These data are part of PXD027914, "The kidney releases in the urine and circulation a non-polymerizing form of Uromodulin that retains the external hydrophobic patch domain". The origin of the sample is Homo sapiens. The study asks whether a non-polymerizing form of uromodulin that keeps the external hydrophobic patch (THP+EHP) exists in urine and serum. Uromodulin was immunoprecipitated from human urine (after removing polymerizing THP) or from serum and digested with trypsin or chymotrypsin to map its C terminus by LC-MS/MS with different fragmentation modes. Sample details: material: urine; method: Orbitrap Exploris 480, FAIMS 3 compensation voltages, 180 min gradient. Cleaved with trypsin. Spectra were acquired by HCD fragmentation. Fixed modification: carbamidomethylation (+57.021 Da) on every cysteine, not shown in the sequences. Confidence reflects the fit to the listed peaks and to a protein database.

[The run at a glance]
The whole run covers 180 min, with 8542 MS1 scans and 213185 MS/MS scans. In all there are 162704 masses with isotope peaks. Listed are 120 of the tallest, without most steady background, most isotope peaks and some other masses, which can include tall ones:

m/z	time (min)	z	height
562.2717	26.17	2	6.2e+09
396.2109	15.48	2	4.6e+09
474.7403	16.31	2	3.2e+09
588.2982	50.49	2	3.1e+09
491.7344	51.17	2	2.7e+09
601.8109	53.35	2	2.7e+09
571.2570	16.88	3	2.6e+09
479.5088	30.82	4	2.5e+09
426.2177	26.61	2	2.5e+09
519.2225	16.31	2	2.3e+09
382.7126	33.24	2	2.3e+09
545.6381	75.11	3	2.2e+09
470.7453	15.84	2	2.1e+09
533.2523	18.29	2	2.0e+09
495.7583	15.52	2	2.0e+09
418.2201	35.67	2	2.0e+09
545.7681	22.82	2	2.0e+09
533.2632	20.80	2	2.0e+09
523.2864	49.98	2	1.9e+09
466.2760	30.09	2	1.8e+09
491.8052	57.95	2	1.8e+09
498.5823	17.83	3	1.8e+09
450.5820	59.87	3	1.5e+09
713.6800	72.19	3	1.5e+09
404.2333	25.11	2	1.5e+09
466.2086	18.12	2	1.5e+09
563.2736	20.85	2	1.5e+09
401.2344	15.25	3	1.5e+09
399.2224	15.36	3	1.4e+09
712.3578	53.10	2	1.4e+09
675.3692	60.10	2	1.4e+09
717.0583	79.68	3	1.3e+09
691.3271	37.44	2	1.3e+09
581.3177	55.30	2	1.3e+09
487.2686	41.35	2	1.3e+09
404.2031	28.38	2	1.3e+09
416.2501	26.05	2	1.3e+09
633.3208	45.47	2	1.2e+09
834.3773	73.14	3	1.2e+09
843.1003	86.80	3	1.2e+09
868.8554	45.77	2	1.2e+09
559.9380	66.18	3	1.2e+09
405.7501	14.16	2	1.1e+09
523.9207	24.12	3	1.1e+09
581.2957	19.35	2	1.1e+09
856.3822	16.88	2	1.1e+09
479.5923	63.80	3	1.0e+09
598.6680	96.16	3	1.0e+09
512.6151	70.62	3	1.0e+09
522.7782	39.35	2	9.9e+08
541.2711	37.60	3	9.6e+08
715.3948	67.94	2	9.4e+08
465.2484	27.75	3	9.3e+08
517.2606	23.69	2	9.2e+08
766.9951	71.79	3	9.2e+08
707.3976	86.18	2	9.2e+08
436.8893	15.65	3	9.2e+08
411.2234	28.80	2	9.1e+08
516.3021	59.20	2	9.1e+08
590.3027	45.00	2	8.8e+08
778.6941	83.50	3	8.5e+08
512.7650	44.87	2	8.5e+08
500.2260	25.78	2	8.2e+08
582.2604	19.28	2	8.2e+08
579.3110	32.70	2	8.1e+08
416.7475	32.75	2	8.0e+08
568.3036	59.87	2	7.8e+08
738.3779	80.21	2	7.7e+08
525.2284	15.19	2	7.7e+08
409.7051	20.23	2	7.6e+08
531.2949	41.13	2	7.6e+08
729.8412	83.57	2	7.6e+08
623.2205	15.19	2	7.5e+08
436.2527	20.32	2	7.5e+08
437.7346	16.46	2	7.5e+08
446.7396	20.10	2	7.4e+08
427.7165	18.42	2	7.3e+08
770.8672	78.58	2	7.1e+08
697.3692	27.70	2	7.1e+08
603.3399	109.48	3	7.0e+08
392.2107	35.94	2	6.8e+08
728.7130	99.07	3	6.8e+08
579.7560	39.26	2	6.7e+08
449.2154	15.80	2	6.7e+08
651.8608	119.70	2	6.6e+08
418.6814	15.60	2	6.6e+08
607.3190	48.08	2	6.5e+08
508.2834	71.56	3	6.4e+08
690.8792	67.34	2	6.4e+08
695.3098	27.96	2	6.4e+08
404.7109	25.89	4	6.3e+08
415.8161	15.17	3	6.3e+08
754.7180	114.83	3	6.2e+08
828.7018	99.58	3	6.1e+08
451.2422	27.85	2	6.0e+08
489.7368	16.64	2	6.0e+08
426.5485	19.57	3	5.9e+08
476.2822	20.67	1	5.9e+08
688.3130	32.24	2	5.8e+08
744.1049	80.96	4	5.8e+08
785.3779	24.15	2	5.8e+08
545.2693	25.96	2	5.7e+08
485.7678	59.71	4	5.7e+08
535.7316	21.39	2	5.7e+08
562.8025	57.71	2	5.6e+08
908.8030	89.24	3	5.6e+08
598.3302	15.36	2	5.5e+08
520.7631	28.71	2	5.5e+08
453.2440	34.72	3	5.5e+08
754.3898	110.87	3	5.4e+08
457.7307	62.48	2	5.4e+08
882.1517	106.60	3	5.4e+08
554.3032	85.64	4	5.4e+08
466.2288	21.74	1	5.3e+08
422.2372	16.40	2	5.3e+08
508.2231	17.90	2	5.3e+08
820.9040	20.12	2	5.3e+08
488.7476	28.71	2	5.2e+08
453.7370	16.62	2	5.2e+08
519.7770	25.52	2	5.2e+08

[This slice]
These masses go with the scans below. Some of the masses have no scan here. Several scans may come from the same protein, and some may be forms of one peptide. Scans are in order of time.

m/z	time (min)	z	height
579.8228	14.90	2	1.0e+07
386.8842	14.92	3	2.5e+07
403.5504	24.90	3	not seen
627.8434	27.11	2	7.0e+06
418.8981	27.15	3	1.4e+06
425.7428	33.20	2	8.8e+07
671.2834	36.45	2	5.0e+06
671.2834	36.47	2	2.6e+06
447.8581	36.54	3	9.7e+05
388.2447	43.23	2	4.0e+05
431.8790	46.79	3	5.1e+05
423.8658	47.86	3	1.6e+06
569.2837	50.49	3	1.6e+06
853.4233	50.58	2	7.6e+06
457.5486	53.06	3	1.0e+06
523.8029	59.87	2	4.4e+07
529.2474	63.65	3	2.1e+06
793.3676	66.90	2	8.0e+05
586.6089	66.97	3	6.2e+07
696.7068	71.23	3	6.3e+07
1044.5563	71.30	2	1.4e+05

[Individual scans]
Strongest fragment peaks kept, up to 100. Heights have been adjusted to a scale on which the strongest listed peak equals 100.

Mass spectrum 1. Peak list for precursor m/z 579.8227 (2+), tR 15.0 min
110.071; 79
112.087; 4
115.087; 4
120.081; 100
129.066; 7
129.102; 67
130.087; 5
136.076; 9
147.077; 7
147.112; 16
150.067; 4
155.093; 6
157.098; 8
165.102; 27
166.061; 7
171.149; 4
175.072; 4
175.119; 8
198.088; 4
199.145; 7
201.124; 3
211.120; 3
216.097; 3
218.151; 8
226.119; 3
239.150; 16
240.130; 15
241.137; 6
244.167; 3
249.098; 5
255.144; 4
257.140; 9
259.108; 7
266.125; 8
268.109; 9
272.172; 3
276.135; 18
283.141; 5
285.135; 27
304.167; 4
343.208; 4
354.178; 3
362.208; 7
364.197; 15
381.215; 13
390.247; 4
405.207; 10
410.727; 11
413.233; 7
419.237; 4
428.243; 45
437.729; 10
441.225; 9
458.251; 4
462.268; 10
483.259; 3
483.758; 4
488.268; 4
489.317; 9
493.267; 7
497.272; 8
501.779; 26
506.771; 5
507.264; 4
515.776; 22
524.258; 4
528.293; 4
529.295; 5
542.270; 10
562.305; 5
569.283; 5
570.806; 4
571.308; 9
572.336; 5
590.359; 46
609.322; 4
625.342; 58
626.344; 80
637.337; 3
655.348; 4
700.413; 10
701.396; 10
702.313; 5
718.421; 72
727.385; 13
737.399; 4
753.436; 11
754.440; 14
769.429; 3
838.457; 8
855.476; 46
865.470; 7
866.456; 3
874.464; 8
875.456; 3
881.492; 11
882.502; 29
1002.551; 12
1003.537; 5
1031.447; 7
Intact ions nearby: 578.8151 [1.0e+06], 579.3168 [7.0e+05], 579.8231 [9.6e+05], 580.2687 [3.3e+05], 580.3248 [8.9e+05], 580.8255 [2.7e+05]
Ions assigned:
147.112	y1 +K
390.247	y3 +SR
489.317	y4 +V
590.359	y5 +T
718.421	y6 +Q
855.476	y7 +H
428.243	y7++
1002.551	y8 +F
501.779	y8++
157.098	b2 +GV
304.167	b3 +F
441.225	b4 +H
569.283	b5 +Q
506.771	b9++
130.087	y1-NH3
700.413	y6-H2O
701.396	y6-NH3
838.457	y7-NH3
419.237	y7-H2O++
493.267	y8-NH3++
129.102	a2
413.233	a4
571.308	prec-NH3++
201.124	TV internal
257.140	FH-CO internal
266.125	HQ internal
285.135	FH internal
343.208	VSR internal
110.071	imm(H)
112.087	imm(R-NH3)
120.081	imm(F)
Likeliest peptide: GVFHQTVSRK (prob. 99%)
From: Collagen alpha-1(VI) chain (COL6A1, P12109)

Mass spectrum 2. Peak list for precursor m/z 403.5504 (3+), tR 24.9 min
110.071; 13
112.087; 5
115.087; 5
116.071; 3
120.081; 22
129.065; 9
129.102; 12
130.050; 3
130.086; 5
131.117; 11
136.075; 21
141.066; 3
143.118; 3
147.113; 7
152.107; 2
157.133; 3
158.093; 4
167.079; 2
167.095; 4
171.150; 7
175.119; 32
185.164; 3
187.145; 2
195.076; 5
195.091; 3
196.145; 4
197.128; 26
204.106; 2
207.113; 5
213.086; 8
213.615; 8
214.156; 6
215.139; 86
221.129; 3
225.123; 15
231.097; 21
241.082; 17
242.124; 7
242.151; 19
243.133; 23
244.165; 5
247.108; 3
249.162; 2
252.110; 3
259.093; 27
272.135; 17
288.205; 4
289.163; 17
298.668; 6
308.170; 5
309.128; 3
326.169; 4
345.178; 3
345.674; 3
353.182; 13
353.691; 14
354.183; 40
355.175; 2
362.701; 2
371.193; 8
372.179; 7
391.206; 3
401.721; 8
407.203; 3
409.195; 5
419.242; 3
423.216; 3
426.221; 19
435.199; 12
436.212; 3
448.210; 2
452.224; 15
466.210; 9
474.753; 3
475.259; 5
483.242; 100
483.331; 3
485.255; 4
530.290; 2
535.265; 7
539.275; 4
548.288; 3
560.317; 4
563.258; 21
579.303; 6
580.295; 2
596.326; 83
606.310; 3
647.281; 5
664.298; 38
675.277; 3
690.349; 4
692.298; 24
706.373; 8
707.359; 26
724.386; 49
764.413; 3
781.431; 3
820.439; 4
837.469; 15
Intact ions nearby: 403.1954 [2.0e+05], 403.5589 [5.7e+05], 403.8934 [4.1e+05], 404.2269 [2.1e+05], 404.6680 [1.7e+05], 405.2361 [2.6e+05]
Ions assigned:
175.119	y1 +R
289.163	y2 +N
426.221	y3 +H
213.615	y3++
724.386	y6 +GLQ
362.701	y6++
837.469	y7 +I
419.242	y7++
548.288	y9++ +EE
243.133	b2 +LE
372.179	b3 +E
485.255	b4 +I
158.093	y1-NH3
272.135	y2-NH3
409.195	y3-NH3
707.359	y6-NH3
354.183	y6-NH3++
820.439	y7-NH3
474.753	y8-H2O++
539.275	y9-H2O++
225.123	b2-H2O
452.224	b8-NH3++
215.139	a2
110.071	imm(H)
112.087	imm(R-NH3)
Likeliest peptide: LEEIGLQHNR (prob. 99%)
From: Leucine-rich repeat-containing G-protein coupled receptor 6 (LGR6, Q9HBX8)

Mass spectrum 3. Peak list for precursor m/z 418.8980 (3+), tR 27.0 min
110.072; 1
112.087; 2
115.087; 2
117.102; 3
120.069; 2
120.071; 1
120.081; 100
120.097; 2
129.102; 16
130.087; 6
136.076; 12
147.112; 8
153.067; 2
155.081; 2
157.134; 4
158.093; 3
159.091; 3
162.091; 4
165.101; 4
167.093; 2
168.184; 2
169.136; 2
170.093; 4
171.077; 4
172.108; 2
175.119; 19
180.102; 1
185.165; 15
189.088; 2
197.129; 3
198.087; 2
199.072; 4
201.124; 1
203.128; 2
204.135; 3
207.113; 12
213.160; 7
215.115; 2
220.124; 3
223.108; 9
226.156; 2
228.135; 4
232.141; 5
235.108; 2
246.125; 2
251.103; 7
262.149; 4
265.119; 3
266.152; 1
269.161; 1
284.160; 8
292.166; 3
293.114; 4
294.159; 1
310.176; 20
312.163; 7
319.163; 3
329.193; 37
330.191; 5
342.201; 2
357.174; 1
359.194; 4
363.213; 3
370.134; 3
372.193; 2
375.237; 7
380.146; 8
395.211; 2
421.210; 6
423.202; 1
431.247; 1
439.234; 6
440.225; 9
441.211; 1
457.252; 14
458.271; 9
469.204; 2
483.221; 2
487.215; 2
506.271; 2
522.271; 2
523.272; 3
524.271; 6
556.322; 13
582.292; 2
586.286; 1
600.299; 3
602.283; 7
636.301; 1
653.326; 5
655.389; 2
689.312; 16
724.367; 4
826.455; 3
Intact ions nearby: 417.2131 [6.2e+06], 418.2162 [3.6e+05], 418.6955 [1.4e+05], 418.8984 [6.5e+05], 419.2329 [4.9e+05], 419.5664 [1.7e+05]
Ions assigned:
175.119	y1 +R
232.141	y2 +G
329.193	y3 +P
165.101	y3++
457.252	y4 +Q
556.322	y5 +V
655.389	y6 +V
826.455	y9 +GGG
213.160	b2 +LV
342.201	b3 +E
600.299	b7
158.093	y1-NH3
215.115	y2-NH3
312.163	y3-NH3
440.225	y4-NH3
582.292	b7-H2O
185.165	a2
112.087	imm(R-NH3)
Likeliest peptide: LVESGGGVVQPGR (prob. 99%)
From: Immunoglobulin heavy variable 3-33 (IGHV3-33, P01772) (or a close relative)

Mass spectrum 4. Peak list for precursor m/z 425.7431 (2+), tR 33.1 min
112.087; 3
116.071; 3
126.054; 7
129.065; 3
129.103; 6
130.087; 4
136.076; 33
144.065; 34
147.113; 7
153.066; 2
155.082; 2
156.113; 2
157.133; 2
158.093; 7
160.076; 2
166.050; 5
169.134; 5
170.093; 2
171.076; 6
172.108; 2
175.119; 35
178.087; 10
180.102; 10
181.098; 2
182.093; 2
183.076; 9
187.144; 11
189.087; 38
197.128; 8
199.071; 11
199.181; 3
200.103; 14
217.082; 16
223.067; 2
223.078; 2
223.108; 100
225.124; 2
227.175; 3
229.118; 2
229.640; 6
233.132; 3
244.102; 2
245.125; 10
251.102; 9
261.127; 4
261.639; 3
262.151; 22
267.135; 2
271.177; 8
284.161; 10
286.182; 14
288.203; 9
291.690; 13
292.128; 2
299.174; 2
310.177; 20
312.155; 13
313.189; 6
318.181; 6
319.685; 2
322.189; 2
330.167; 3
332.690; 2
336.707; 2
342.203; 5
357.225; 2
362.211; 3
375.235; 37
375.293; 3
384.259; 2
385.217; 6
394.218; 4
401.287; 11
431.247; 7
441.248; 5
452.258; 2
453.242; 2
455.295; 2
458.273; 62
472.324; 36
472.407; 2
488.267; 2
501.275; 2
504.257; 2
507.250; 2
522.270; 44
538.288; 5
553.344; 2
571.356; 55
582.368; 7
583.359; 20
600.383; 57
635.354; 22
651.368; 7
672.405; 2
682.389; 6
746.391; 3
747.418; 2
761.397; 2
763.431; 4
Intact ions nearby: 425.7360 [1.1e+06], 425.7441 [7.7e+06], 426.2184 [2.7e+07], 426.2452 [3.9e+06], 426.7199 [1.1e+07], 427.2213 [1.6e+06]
Ions assigned:
175.119	y1 +R
288.203	y2 +L
401.287	y3 +L
472.324	y4 +A
600.383	y5 +Q
251.102	b2 +SY
158.093	y1-NH3
271.177	y2-NH3
384.259	y3-NH3
455.295	y4-NH3
583.359	y5-NH3
223.108	a2
313.189	QAL internal
112.087	imm(R-NH3)
136.076	imm(Y)
Likeliest peptide: SYQALLR (prob. 99%)
From: Collagen alpha-1(VI) chain (COL6A1, P12109)

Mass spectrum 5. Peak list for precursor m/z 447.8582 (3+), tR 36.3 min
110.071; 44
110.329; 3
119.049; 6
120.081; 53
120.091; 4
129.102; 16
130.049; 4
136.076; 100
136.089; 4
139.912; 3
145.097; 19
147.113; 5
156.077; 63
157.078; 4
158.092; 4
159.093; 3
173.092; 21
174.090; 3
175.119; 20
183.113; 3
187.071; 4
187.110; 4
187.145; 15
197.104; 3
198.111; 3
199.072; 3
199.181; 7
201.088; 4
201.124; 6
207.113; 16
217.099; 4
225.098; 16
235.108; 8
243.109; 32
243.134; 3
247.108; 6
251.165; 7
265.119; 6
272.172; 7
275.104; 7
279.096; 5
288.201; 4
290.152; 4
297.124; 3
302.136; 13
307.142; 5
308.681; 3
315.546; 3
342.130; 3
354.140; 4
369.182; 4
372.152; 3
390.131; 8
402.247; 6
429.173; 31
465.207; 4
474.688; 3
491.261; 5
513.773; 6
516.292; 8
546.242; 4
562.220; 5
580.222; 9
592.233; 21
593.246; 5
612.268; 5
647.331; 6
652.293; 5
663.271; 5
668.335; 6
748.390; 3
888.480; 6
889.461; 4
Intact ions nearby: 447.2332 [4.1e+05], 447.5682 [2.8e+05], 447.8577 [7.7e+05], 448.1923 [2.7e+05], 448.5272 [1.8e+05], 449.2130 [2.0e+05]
Ions assigned:
156.077	y1 +H
243.109	y2 +S
372.152	y3 +E
429.173	y4 +G
592.233	y5 +Y
663.271	y6 +A
173.092	b2 +TA
302.136	b3 +E
580.222	b5 +YD
225.098	y2-H2O
354.140	y3-H2O
562.220	b5-H2O
145.097	a2
187.071	GE internal
201.088	AE internal
207.113	AY-CO internal
235.108	AY internal
279.096	YD internal
110.071	imm(H)
136.076	imm(Y)
157.078	y1 M+1
Likeliest peptide: TAEYDVAYGESH (prob. 99%)
From: Collagen alpha-1(VI) chain (COL6A1, P12109)

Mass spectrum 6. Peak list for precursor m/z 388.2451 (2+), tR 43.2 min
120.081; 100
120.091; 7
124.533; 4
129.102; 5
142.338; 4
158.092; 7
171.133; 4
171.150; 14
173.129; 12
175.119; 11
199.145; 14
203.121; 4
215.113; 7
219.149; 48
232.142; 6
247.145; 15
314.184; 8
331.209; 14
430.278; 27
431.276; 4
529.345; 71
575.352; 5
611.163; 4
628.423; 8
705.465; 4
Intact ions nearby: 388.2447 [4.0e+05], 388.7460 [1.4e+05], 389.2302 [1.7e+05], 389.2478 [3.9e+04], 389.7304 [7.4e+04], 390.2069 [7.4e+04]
Ions assigned:
175.119	y1 +R
232.142	y2 +G
331.209	y3 +V
430.278	y4 +V
529.345	y5 +V
628.423	y6 +V
247.145	b2 +FV
158.092	y1-NH3
215.113	y2-NH3
314.184	y3-NH3
219.149	a2
171.150	VV-CO internal
199.145	VV internal
120.081	imm(F)
Likeliest peptide: FVVVVGR (prob. 99%)
From: Collagen alpha-1(VI) chain (COL6A1, P12109)

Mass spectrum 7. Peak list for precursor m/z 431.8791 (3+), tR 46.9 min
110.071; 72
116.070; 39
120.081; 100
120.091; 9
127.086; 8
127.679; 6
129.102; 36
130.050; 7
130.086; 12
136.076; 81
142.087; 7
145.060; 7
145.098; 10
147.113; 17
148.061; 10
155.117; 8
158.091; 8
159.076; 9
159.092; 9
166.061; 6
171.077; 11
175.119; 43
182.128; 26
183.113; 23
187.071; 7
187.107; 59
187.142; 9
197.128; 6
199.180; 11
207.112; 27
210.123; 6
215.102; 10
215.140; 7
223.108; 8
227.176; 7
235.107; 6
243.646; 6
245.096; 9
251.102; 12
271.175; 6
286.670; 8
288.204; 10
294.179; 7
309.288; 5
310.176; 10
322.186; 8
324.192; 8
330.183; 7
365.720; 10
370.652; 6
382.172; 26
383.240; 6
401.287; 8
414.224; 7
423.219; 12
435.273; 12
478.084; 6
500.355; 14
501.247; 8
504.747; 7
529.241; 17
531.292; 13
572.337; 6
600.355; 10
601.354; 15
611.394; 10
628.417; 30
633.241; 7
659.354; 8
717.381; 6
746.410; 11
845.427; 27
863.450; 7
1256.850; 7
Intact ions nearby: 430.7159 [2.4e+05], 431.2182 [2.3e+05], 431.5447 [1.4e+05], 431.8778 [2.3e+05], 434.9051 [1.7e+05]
Ions assigned:
175.119	y1 +R
322.186	y2 +F
435.273	y3 +L
572.337	y4 +H
286.670	y4++
659.354	y5 +S
330.183	y5++
845.427	y7 +GE
423.219	y7++
504.747	y8++ +Y
215.102	b2 +DV
158.091	y1-NH3
187.107	a2
159.076	GE-CO internal
187.071	GE internal
207.112	AY-CO internal
235.107	AY internal
110.071	imm(H)
120.081	imm(F)
136.076	imm(Y)
Likeliest peptide: DVAYGESHLFR (prob. 99%)
From: Collagen alpha-1(VI) chain (COL6A1, P12109)

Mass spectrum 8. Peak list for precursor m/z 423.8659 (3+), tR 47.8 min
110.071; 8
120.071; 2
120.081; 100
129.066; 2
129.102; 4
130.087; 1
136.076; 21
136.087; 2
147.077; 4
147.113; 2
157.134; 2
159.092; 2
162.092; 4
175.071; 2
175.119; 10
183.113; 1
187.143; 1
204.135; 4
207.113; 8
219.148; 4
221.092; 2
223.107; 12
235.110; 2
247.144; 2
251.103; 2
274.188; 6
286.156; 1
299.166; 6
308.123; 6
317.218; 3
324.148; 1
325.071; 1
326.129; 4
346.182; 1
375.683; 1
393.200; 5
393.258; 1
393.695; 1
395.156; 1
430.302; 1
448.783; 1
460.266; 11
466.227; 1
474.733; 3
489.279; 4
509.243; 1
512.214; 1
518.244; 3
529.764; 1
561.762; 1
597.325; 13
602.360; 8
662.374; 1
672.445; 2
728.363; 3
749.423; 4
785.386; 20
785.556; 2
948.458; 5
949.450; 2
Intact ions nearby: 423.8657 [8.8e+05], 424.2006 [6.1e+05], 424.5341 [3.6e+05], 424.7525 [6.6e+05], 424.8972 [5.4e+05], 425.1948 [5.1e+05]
Ions assigned:
175.119	y1 +R
274.188	y2 +V
460.266	y3 +W
597.325	y4 +H
299.166	y4++
728.363	y5 +M
785.386	y6 +G
393.200	y6++
948.458	y7 +Y
474.733	y7++
518.244	y8++ +S
561.762	y9++ +S
235.110	b2 +FS
509.243	y8-H2O++
207.113	a2
147.077	SS-CO internal
175.071	SS internal
221.092	YG internal
223.107	SY-CO internal
251.103	SY internal
286.156	WV internal
308.123	SYG internal
324.148	HW internal
326.129	GMH internal
395.156	SSYG internal
110.071	imm(H)
120.081	imm(F)
136.076	imm(Y)
159.092	imm(W)
Likeliest peptide: FSSYGMHWVR (prob. 99%)
From: Immunoglobulin heavy variable 3-33 (IGHV3-33, P01772) (or a close relative)

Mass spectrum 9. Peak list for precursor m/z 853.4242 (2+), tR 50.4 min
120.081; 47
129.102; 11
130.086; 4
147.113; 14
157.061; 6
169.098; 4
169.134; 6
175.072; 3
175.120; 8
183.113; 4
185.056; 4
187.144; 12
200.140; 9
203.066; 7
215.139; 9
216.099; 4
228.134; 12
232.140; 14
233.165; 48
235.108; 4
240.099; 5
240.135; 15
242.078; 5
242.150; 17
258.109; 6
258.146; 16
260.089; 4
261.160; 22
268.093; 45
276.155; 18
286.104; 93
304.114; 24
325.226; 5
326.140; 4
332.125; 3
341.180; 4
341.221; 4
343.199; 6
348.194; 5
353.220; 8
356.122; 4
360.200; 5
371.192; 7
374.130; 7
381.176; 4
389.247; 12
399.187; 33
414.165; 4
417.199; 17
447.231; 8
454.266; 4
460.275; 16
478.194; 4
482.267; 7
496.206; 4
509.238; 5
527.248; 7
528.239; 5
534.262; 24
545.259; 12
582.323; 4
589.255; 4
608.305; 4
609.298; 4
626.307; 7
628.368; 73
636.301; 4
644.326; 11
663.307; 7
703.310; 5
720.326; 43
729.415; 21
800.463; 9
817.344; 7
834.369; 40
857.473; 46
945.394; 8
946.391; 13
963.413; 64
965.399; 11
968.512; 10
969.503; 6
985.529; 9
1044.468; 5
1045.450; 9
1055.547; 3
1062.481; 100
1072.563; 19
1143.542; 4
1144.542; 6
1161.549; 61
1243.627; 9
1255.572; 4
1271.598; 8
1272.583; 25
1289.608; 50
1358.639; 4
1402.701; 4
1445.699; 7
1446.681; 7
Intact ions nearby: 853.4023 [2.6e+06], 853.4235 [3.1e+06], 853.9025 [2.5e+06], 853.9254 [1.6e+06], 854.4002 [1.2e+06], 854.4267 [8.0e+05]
Ions assigned:
147.113	y1 +K
276.155	y2 +E
460.275	y4 +AI
628.368	y6 +PA
729.415	y7 +T
857.473	y9 +GA
985.529	y10 +Q
1072.563	y11 +S
1243.627	y13 +GN
1358.639	y14 +D
1445.699	y15 +S
261.160	b2 +LF
348.194	b3 +S
129.102	y1-H2O
130.086	y1-NH3
258.146	y2-H2O
968.512	y10-NH3
1055.547	y11-NH3
703.310	b7-H2O
233.165	a2
240.135	PAA internal
242.078	SDG-H2O internal
260.089	SDG internal
341.180	ATPA internal
353.220	PAAI internal
374.130	SDGN internal
120.081	imm(F)
Likeliest peptide: LFSDGNSQGATPAAIEK (prob. 99%)
From: Collagen alpha-1(VI) chain (COL6A1, P12109)

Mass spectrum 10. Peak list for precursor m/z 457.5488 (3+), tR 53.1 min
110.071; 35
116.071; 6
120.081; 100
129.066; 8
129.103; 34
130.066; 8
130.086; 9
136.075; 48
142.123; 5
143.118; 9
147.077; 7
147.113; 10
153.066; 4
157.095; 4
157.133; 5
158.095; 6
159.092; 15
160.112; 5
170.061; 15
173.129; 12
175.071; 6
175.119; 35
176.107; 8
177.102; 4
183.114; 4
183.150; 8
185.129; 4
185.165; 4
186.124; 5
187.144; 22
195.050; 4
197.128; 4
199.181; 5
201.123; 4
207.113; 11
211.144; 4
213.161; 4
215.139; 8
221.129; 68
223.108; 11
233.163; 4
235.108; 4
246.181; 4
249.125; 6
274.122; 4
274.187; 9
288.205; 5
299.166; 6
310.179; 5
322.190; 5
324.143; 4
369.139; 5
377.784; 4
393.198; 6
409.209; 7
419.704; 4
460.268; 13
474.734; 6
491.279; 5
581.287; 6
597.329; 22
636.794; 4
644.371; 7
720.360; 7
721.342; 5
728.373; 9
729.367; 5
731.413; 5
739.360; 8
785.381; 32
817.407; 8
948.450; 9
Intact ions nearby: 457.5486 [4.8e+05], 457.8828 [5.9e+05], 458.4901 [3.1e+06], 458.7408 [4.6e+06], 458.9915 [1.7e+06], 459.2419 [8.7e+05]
Relative to scan 8, this peptide measures about 101.05 Da heavier. Shared peaks include scan 8's y3, y4, y4++, y5, y6, y6++, y7 and y7++.
Ions assigned:
175.119	y1 +R
274.187	y2 +V
460.268	y3 +W
597.329	y4 +H
299.166	y4++
728.373	y5 +M
785.381	y6 +G
393.198	y6++
948.450	y7 +Y
474.734	y7++
249.125	b2 +TF
158.095	y1-NH3
221.129	a2
147.077	SS-CO internal
175.071	SS internal
207.113	FS-CO internal
235.108	FS internal
324.143	HW internal
110.071	imm(H)
120.081	imm(F)
136.075	imm(Y)
159.092	imm(W)
Likeliest peptide: TFSSYGMHWVR (prob. 99%)
From: Immunoglobulin heavy variable 3-33 (IGHV3-33, P01772) (or a close relative)

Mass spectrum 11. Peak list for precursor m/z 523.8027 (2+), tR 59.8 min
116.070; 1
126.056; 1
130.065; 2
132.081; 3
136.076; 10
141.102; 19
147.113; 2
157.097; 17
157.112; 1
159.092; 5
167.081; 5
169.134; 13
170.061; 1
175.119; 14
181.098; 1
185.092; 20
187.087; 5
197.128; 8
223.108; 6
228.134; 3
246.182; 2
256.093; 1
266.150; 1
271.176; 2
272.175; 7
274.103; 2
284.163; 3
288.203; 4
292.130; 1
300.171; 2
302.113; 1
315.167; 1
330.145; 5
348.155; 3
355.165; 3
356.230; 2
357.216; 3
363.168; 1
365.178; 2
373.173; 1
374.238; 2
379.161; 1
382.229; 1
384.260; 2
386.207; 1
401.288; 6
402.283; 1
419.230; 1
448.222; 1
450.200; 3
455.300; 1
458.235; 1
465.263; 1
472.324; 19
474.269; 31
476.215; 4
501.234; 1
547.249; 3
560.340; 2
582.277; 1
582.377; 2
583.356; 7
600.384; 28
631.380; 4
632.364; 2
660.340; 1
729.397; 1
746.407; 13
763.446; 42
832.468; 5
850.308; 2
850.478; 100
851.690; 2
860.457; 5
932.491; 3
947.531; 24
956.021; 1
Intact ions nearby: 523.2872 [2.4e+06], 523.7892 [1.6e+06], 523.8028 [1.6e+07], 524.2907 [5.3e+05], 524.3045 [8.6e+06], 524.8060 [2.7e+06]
Relative to scan 4, this peptide measures about 196.12 Da heavier. Recurring here: that scan's y1, y2, y3, y4 and y5.
Ions assigned:
175.119	y1 +R
288.203	y2 +L
401.288	y3 +L
472.324	y4 +A
600.384	y5 +Q
763.446	y6 +Y
382.229	y6++
850.478	y7 +S
947.531	y8 +P
474.269	y8++
197.128	b2 +VP
284.163	b3 +S
271.176	y2-NH3
384.260	y3-NH3
455.300	y4-NH3
583.356	y5-NH3
832.468	y7-H2O
465.263	y8-H2O++
266.150	b3-H2O
169.134	a2
157.097	PS-CO internal
167.081	PS-H2O internal
185.092	PS internal
292.130	YQ internal
330.145	PSY-H2O internal
348.155	PSY internal
363.168	YQA internal
379.161	SYQ internal
450.200	SYQA internal
476.215	PSYQ internal
547.249	PSYQA internal
136.076	imm(Y)
Likeliest peptide: VPSYQALLR (prob. 99%)
From: Collagen alpha-1(VI) chain (COL6A1, P12109)

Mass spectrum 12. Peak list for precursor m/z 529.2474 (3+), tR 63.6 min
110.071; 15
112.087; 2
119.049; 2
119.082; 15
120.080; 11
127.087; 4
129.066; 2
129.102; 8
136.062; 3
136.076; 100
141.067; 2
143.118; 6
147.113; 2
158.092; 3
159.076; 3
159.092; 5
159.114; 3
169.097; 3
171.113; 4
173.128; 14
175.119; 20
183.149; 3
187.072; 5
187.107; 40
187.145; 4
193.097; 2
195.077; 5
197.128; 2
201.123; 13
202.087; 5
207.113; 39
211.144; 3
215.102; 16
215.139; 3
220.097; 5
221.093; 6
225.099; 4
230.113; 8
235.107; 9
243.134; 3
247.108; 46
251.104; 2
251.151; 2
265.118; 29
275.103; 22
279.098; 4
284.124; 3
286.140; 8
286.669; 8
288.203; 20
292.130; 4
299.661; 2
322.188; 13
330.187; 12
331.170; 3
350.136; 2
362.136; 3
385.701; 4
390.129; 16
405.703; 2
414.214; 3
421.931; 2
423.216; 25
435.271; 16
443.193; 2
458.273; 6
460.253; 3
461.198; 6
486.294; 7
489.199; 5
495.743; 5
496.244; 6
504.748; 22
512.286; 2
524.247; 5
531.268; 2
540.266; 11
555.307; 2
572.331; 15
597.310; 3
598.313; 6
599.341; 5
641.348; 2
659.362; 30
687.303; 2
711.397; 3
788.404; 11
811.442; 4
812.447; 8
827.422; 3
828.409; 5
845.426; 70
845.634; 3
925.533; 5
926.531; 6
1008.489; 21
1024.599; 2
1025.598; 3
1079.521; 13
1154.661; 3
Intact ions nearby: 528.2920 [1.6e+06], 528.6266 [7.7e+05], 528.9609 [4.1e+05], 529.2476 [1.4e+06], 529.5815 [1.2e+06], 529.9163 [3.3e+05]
Compared with scan 7, this peptide measures about 292.10 Da heavier. The peaks in common include scan 7's y3, y4, y4++, y5, y5++, y7, y7++ and y8++.
Ions assigned:
175.119	y1 +R
322.188	y2 +F
435.271	y3 +L
572.331	y4 +H
286.669	y4++
659.362	y5 +S
330.187	y5++
788.404	y6 +E
845.426	y7 +G
423.216	y7++
1008.489	y8 +Y
504.748	y8++
1079.521	y9 +A
540.266	y9++
158.092	y1-NH3
555.307	y4-NH3
641.348	y5-H2O
385.701	y6-H2O++
827.422	y7-H2O
414.214	y7-H2O++
495.743	y8-H2O++
275.103	b2-H2O
390.129	b3-H2O
489.199	b4-H2O
265.118	a2
143.118	VA-CO internal
159.076	GE-CO internal
171.113	VA internal
187.072	GE internal
187.107	DV-CO internal
193.097	YG-CO internal
207.113	AY-CO internal
215.102	DV internal
221.093	YG internal
225.099	SH internal
235.107	AY internal
251.104	YD-CO internal
251.151	HL internal
279.098	YD internal
286.140	DVA internal
292.130	AYG internal
350.136	YGE internal
110.071	imm(H)
112.087	imm(R-NH3)
120.080	imm(F)
136.076	imm(Y)
496.244	y8-H2O++ M+1
Likeliest peptide: EYDVAYGESHLFR (prob. 99%)
From: Collagen alpha-1(VI) chain (COL6A1, P12109)

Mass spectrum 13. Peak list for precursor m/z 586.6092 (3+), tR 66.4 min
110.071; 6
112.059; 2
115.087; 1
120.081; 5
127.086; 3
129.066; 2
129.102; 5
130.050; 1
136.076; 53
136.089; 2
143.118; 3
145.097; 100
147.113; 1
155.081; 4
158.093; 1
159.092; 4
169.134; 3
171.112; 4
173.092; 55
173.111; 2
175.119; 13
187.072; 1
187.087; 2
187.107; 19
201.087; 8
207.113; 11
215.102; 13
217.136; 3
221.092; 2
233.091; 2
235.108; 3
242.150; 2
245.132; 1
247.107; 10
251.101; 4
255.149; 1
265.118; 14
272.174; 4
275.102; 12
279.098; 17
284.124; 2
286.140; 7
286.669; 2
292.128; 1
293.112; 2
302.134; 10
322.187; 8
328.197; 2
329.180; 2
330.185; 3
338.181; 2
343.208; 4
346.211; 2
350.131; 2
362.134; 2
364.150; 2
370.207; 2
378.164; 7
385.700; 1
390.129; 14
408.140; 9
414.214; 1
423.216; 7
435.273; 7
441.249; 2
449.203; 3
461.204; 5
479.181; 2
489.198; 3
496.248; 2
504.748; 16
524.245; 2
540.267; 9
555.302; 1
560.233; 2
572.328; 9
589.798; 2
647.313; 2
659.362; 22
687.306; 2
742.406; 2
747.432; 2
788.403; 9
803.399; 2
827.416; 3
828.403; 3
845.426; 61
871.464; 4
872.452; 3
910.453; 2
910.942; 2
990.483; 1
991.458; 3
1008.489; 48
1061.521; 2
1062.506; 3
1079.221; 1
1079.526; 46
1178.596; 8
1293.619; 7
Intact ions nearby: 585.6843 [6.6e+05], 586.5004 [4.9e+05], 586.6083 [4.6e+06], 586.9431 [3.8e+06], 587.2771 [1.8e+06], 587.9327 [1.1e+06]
Relative to scan 12, the neutral mass is about 172.09 Da heavier. Recurring here: that scan's y5++, y6, y7, y7++, y8, y8++, y9 and y9++.
Ions assigned:
175.119	y1 +R
322.187	y2 +F
435.273	y3 +L
572.328	y4 +H
286.669	y4++
659.362	y5 +S
330.185	y5++
788.403	y6 +E
845.426	y7 +G
423.216	y7++
1008.489	y8 +Y
504.748	y8++
1079.526	y9 +A
540.267	y9++
1178.596	y10 +V
589.798	y10++
1293.619	y11 +D
647.313	y11++
173.092	b2 +TA
302.134	b3 +E
158.093	y1-NH3
555.302	y4-NH3
385.700	y6-H2O++
827.416	y7-H2O
828.403	y7-NH3
414.214	y7-H2O++
990.483	y8-H2O
991.458	y8-NH3
1061.521	y9-H2O
1062.506	y9-NH3
155.081	b2-H2O
284.124	b3-H2O
145.097	a2
143.118	VA-CO internal
171.112	VA internal
187.072	GE internal
187.107	DV-CO internal
201.087	AE internal
207.113	AY-CO internal
215.102	DV internal
221.092	YG internal
235.108	AY internal
251.101	YD-CO internal
265.118	EY-CO internal
275.102	EY-H2O internal
279.098	YD internal
286.140	DVA internal
292.128	AYG internal
293.112	EY internal
338.181	SHL internal
364.150	AEY internal
378.164	YDV internal
390.129	EYD-H2O internal
408.140	EYD internal
449.203	YDVA internal
110.071	imm(H)
120.081	imm(F)
136.076	imm(Y)
Likeliest peptide: TAEYDVAYGESHLFR (prob. 99%)
From: Collagen alpha-1(VI) chain (COL6A1, P12109)

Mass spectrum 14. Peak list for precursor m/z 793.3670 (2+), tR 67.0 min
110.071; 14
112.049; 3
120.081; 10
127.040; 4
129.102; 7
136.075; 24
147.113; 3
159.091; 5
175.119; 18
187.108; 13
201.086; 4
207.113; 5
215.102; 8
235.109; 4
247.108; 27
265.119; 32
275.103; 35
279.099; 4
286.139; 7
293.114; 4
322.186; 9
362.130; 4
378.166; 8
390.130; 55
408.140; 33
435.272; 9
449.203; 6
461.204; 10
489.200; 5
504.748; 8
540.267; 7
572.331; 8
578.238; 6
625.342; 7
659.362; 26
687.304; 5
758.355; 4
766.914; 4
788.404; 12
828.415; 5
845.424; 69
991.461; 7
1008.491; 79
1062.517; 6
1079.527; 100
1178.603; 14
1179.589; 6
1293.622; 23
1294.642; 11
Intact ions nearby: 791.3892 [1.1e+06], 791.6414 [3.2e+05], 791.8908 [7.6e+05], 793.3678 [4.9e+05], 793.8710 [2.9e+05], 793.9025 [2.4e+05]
The same neutral mass as scan 12, at another charge, but 3 min later. Shared peaks include that scan's y4, y5, y6, y7, y8, y8++, y9 and y9++.
Ions assigned:
175.119	y1 +R
322.186	y2 +F
435.272	y3 +L
572.331	y4 +H
659.362	y5 +S
788.404	y6 +E
845.424	y7 +G
1008.491	y8 +Y
504.748	y8++
1079.527	y9 +A
540.267	y9++
1178.603	y10 +V
1293.622	y11 +D
293.114	b2 +EY
408.140	b3 +D
991.461	y8-NH3
275.103	b2-H2O
390.130	b3-H2O
489.200	b4-H2O
265.119	a2
187.108	DV-CO internal
207.113	AY-CO internal
215.102	DV internal
235.109	AY internal
279.099	YD internal
286.139	DVA internal
378.166	YDV internal
449.203	YDVA internal
110.071	imm(H)
120.081	imm(F)
136.075	imm(Y)
Likeliest peptide: EYDVAYGESHLFR (prob. 99%)
From: Collagen alpha-1(VI) chain (COL6A1, P12109)

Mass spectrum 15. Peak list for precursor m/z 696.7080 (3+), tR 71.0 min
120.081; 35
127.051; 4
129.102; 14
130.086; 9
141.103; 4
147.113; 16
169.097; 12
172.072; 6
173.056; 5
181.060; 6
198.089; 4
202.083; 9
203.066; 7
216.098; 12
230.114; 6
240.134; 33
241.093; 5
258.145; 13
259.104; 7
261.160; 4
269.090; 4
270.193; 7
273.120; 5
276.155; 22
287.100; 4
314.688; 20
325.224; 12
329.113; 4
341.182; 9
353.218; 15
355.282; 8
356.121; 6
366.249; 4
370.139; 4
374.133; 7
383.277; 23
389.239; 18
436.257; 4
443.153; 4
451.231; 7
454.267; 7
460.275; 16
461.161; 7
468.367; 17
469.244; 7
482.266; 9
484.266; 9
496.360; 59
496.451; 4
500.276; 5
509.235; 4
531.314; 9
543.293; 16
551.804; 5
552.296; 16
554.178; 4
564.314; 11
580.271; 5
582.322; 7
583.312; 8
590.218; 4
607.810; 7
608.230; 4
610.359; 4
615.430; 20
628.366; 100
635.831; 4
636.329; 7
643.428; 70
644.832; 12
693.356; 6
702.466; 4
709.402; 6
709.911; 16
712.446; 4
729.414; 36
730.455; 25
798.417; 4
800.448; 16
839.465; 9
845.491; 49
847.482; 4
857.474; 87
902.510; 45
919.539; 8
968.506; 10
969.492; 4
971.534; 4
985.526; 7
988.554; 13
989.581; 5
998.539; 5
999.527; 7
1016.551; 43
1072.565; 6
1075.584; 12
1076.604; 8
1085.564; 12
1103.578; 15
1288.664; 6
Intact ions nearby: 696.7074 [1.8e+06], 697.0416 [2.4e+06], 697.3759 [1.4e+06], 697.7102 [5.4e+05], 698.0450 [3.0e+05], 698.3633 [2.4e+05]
Compared with scan 9, the neutral mass is about 382.27 Da heavier. Recurring here: that scan's y1, y2, y4, y6, y7, y9, y10 and y11. Moved by the same mass: scan 9's b2 to 643.428 (b5 here), b3 to 730.455 (b6 here).
Ions assigned:
147.113	y1 +K
276.155	y2 +E
389.239	y3 +I
460.275	y4 +A
531.314	y5 +A
628.366	y6 +P
314.688	y6++
729.414	y7 +T
800.448	y8 +A
857.474	y9 +G
985.526	y10 +Q
1072.565	y11 +S
270.193	b2 +RL
383.277	b3 +L
496.360	b4 +L
643.428	b5 +F
730.455	b6 +S
845.491	b7 +D
902.510	b8 +G
1016.551	b9 +N
1103.578	b10 +S
552.296	b10++
1288.664	b12 +QG
644.832	b12++
129.102	y1-H2O
130.086	y1-NH3
258.145	y2-H2O
610.359	y6-H2O
839.465	y9-H2O
968.506	y10-NH3
484.266	y10-H2O++
366.249	b3-NH3
712.446	b6-H2O
998.539	b9-H2O
999.527	b9-NH3
1085.564	b10-H2O
543.293	b10-H2O++
607.810	b11-NH3++
635.831	b12-H2O++
636.329	b12-NH3++
355.282	a3
468.367	a4
615.430	a5
702.466	a6
988.554	a9
1075.584	a10
141.103	PA-CO internal
169.097	PA internal
172.072	GN internal
173.056	DG internal
198.089	SQ-H2O internal
202.083	NS internal
203.066	SD internal
216.098	SQ internal
230.114	GAT internal
240.134	PAA internal
241.093	GNS-H2O internal
259.104	GNS internal
261.160	LF internal
273.120	SQG internal
287.100	DGN internal
341.182	ATPA internal
353.218	PAAI internal
374.133	SDGN internal
120.081	imm(F)
Likeliest peptide: RLLLFSDGNSQGATPAAIEK (prob. 99%)
From: Collagen alpha-1(VI) chain (COL6A1, P12109)

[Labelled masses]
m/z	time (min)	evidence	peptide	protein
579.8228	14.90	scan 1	GVFHQTVSRK	COL6A1
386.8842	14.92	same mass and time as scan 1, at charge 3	GVFHQTVSRK	COL6A1
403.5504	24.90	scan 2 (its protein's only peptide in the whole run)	LEEIGLQHNR	LGR6 (rests on one peptide)
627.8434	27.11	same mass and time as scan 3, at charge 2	LVESGGGVVQPGR	IGHV3-33 (or a close relative)
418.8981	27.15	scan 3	LVESGGGVVQPGR	IGHV3-33 (or a close relative)
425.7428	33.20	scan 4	SYQALLR	COL6A1
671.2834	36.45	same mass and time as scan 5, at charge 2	TAEYDVAYGESH	COL6A1
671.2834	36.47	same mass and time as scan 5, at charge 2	TAEYDVAYGESH	COL6A1
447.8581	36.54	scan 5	TAEYDVAYGESH	COL6A1
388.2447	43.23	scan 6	FVVVVGR	COL6A1
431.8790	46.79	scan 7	DVAYGESHLFR	COL6A1
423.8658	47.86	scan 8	FSSYGMHWVR	IGHV3-33 (or a close relative)
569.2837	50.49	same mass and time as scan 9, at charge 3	LFSDGNSQGATPAAIEK	COL6A1
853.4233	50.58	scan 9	LFSDGNSQGATPAAIEK	COL6A1
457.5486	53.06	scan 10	TFSSYGMHWVR	IGHV3-33 (or a close relative)
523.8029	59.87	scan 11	VPSYQALLR	COL6A1
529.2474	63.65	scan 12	EYDVAYGESHLFR	COL6A1
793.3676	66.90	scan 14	EYDVAYGESHLFR	COL6A1
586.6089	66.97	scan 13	TAEYDVAYGESHLFR	COL6A1
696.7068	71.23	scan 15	RLLLFSDGNSQGATPAAIEK	COL6A1
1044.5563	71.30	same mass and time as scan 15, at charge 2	RLLLFSDGNSQGATPAAIEK	COL6A1

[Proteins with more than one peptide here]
- Scans 1, 4, 5, 6, 7, 9, 11, 12, 13, 14 and 15: 10 peptides of Collagen alpha-1(VI) chain (COL6A1, P12109). These scans cover residues 938-957, 970-976 and 991-1024 of its 1028 residues.
- Scans 3, 8 and 10: 3 peptides of Immunoglobulin heavy variable 3-33 (IGHV3-33, P01772). These scans cover residues 23-35 and 47-57 of its 117 residues. Each could also come from a close relative.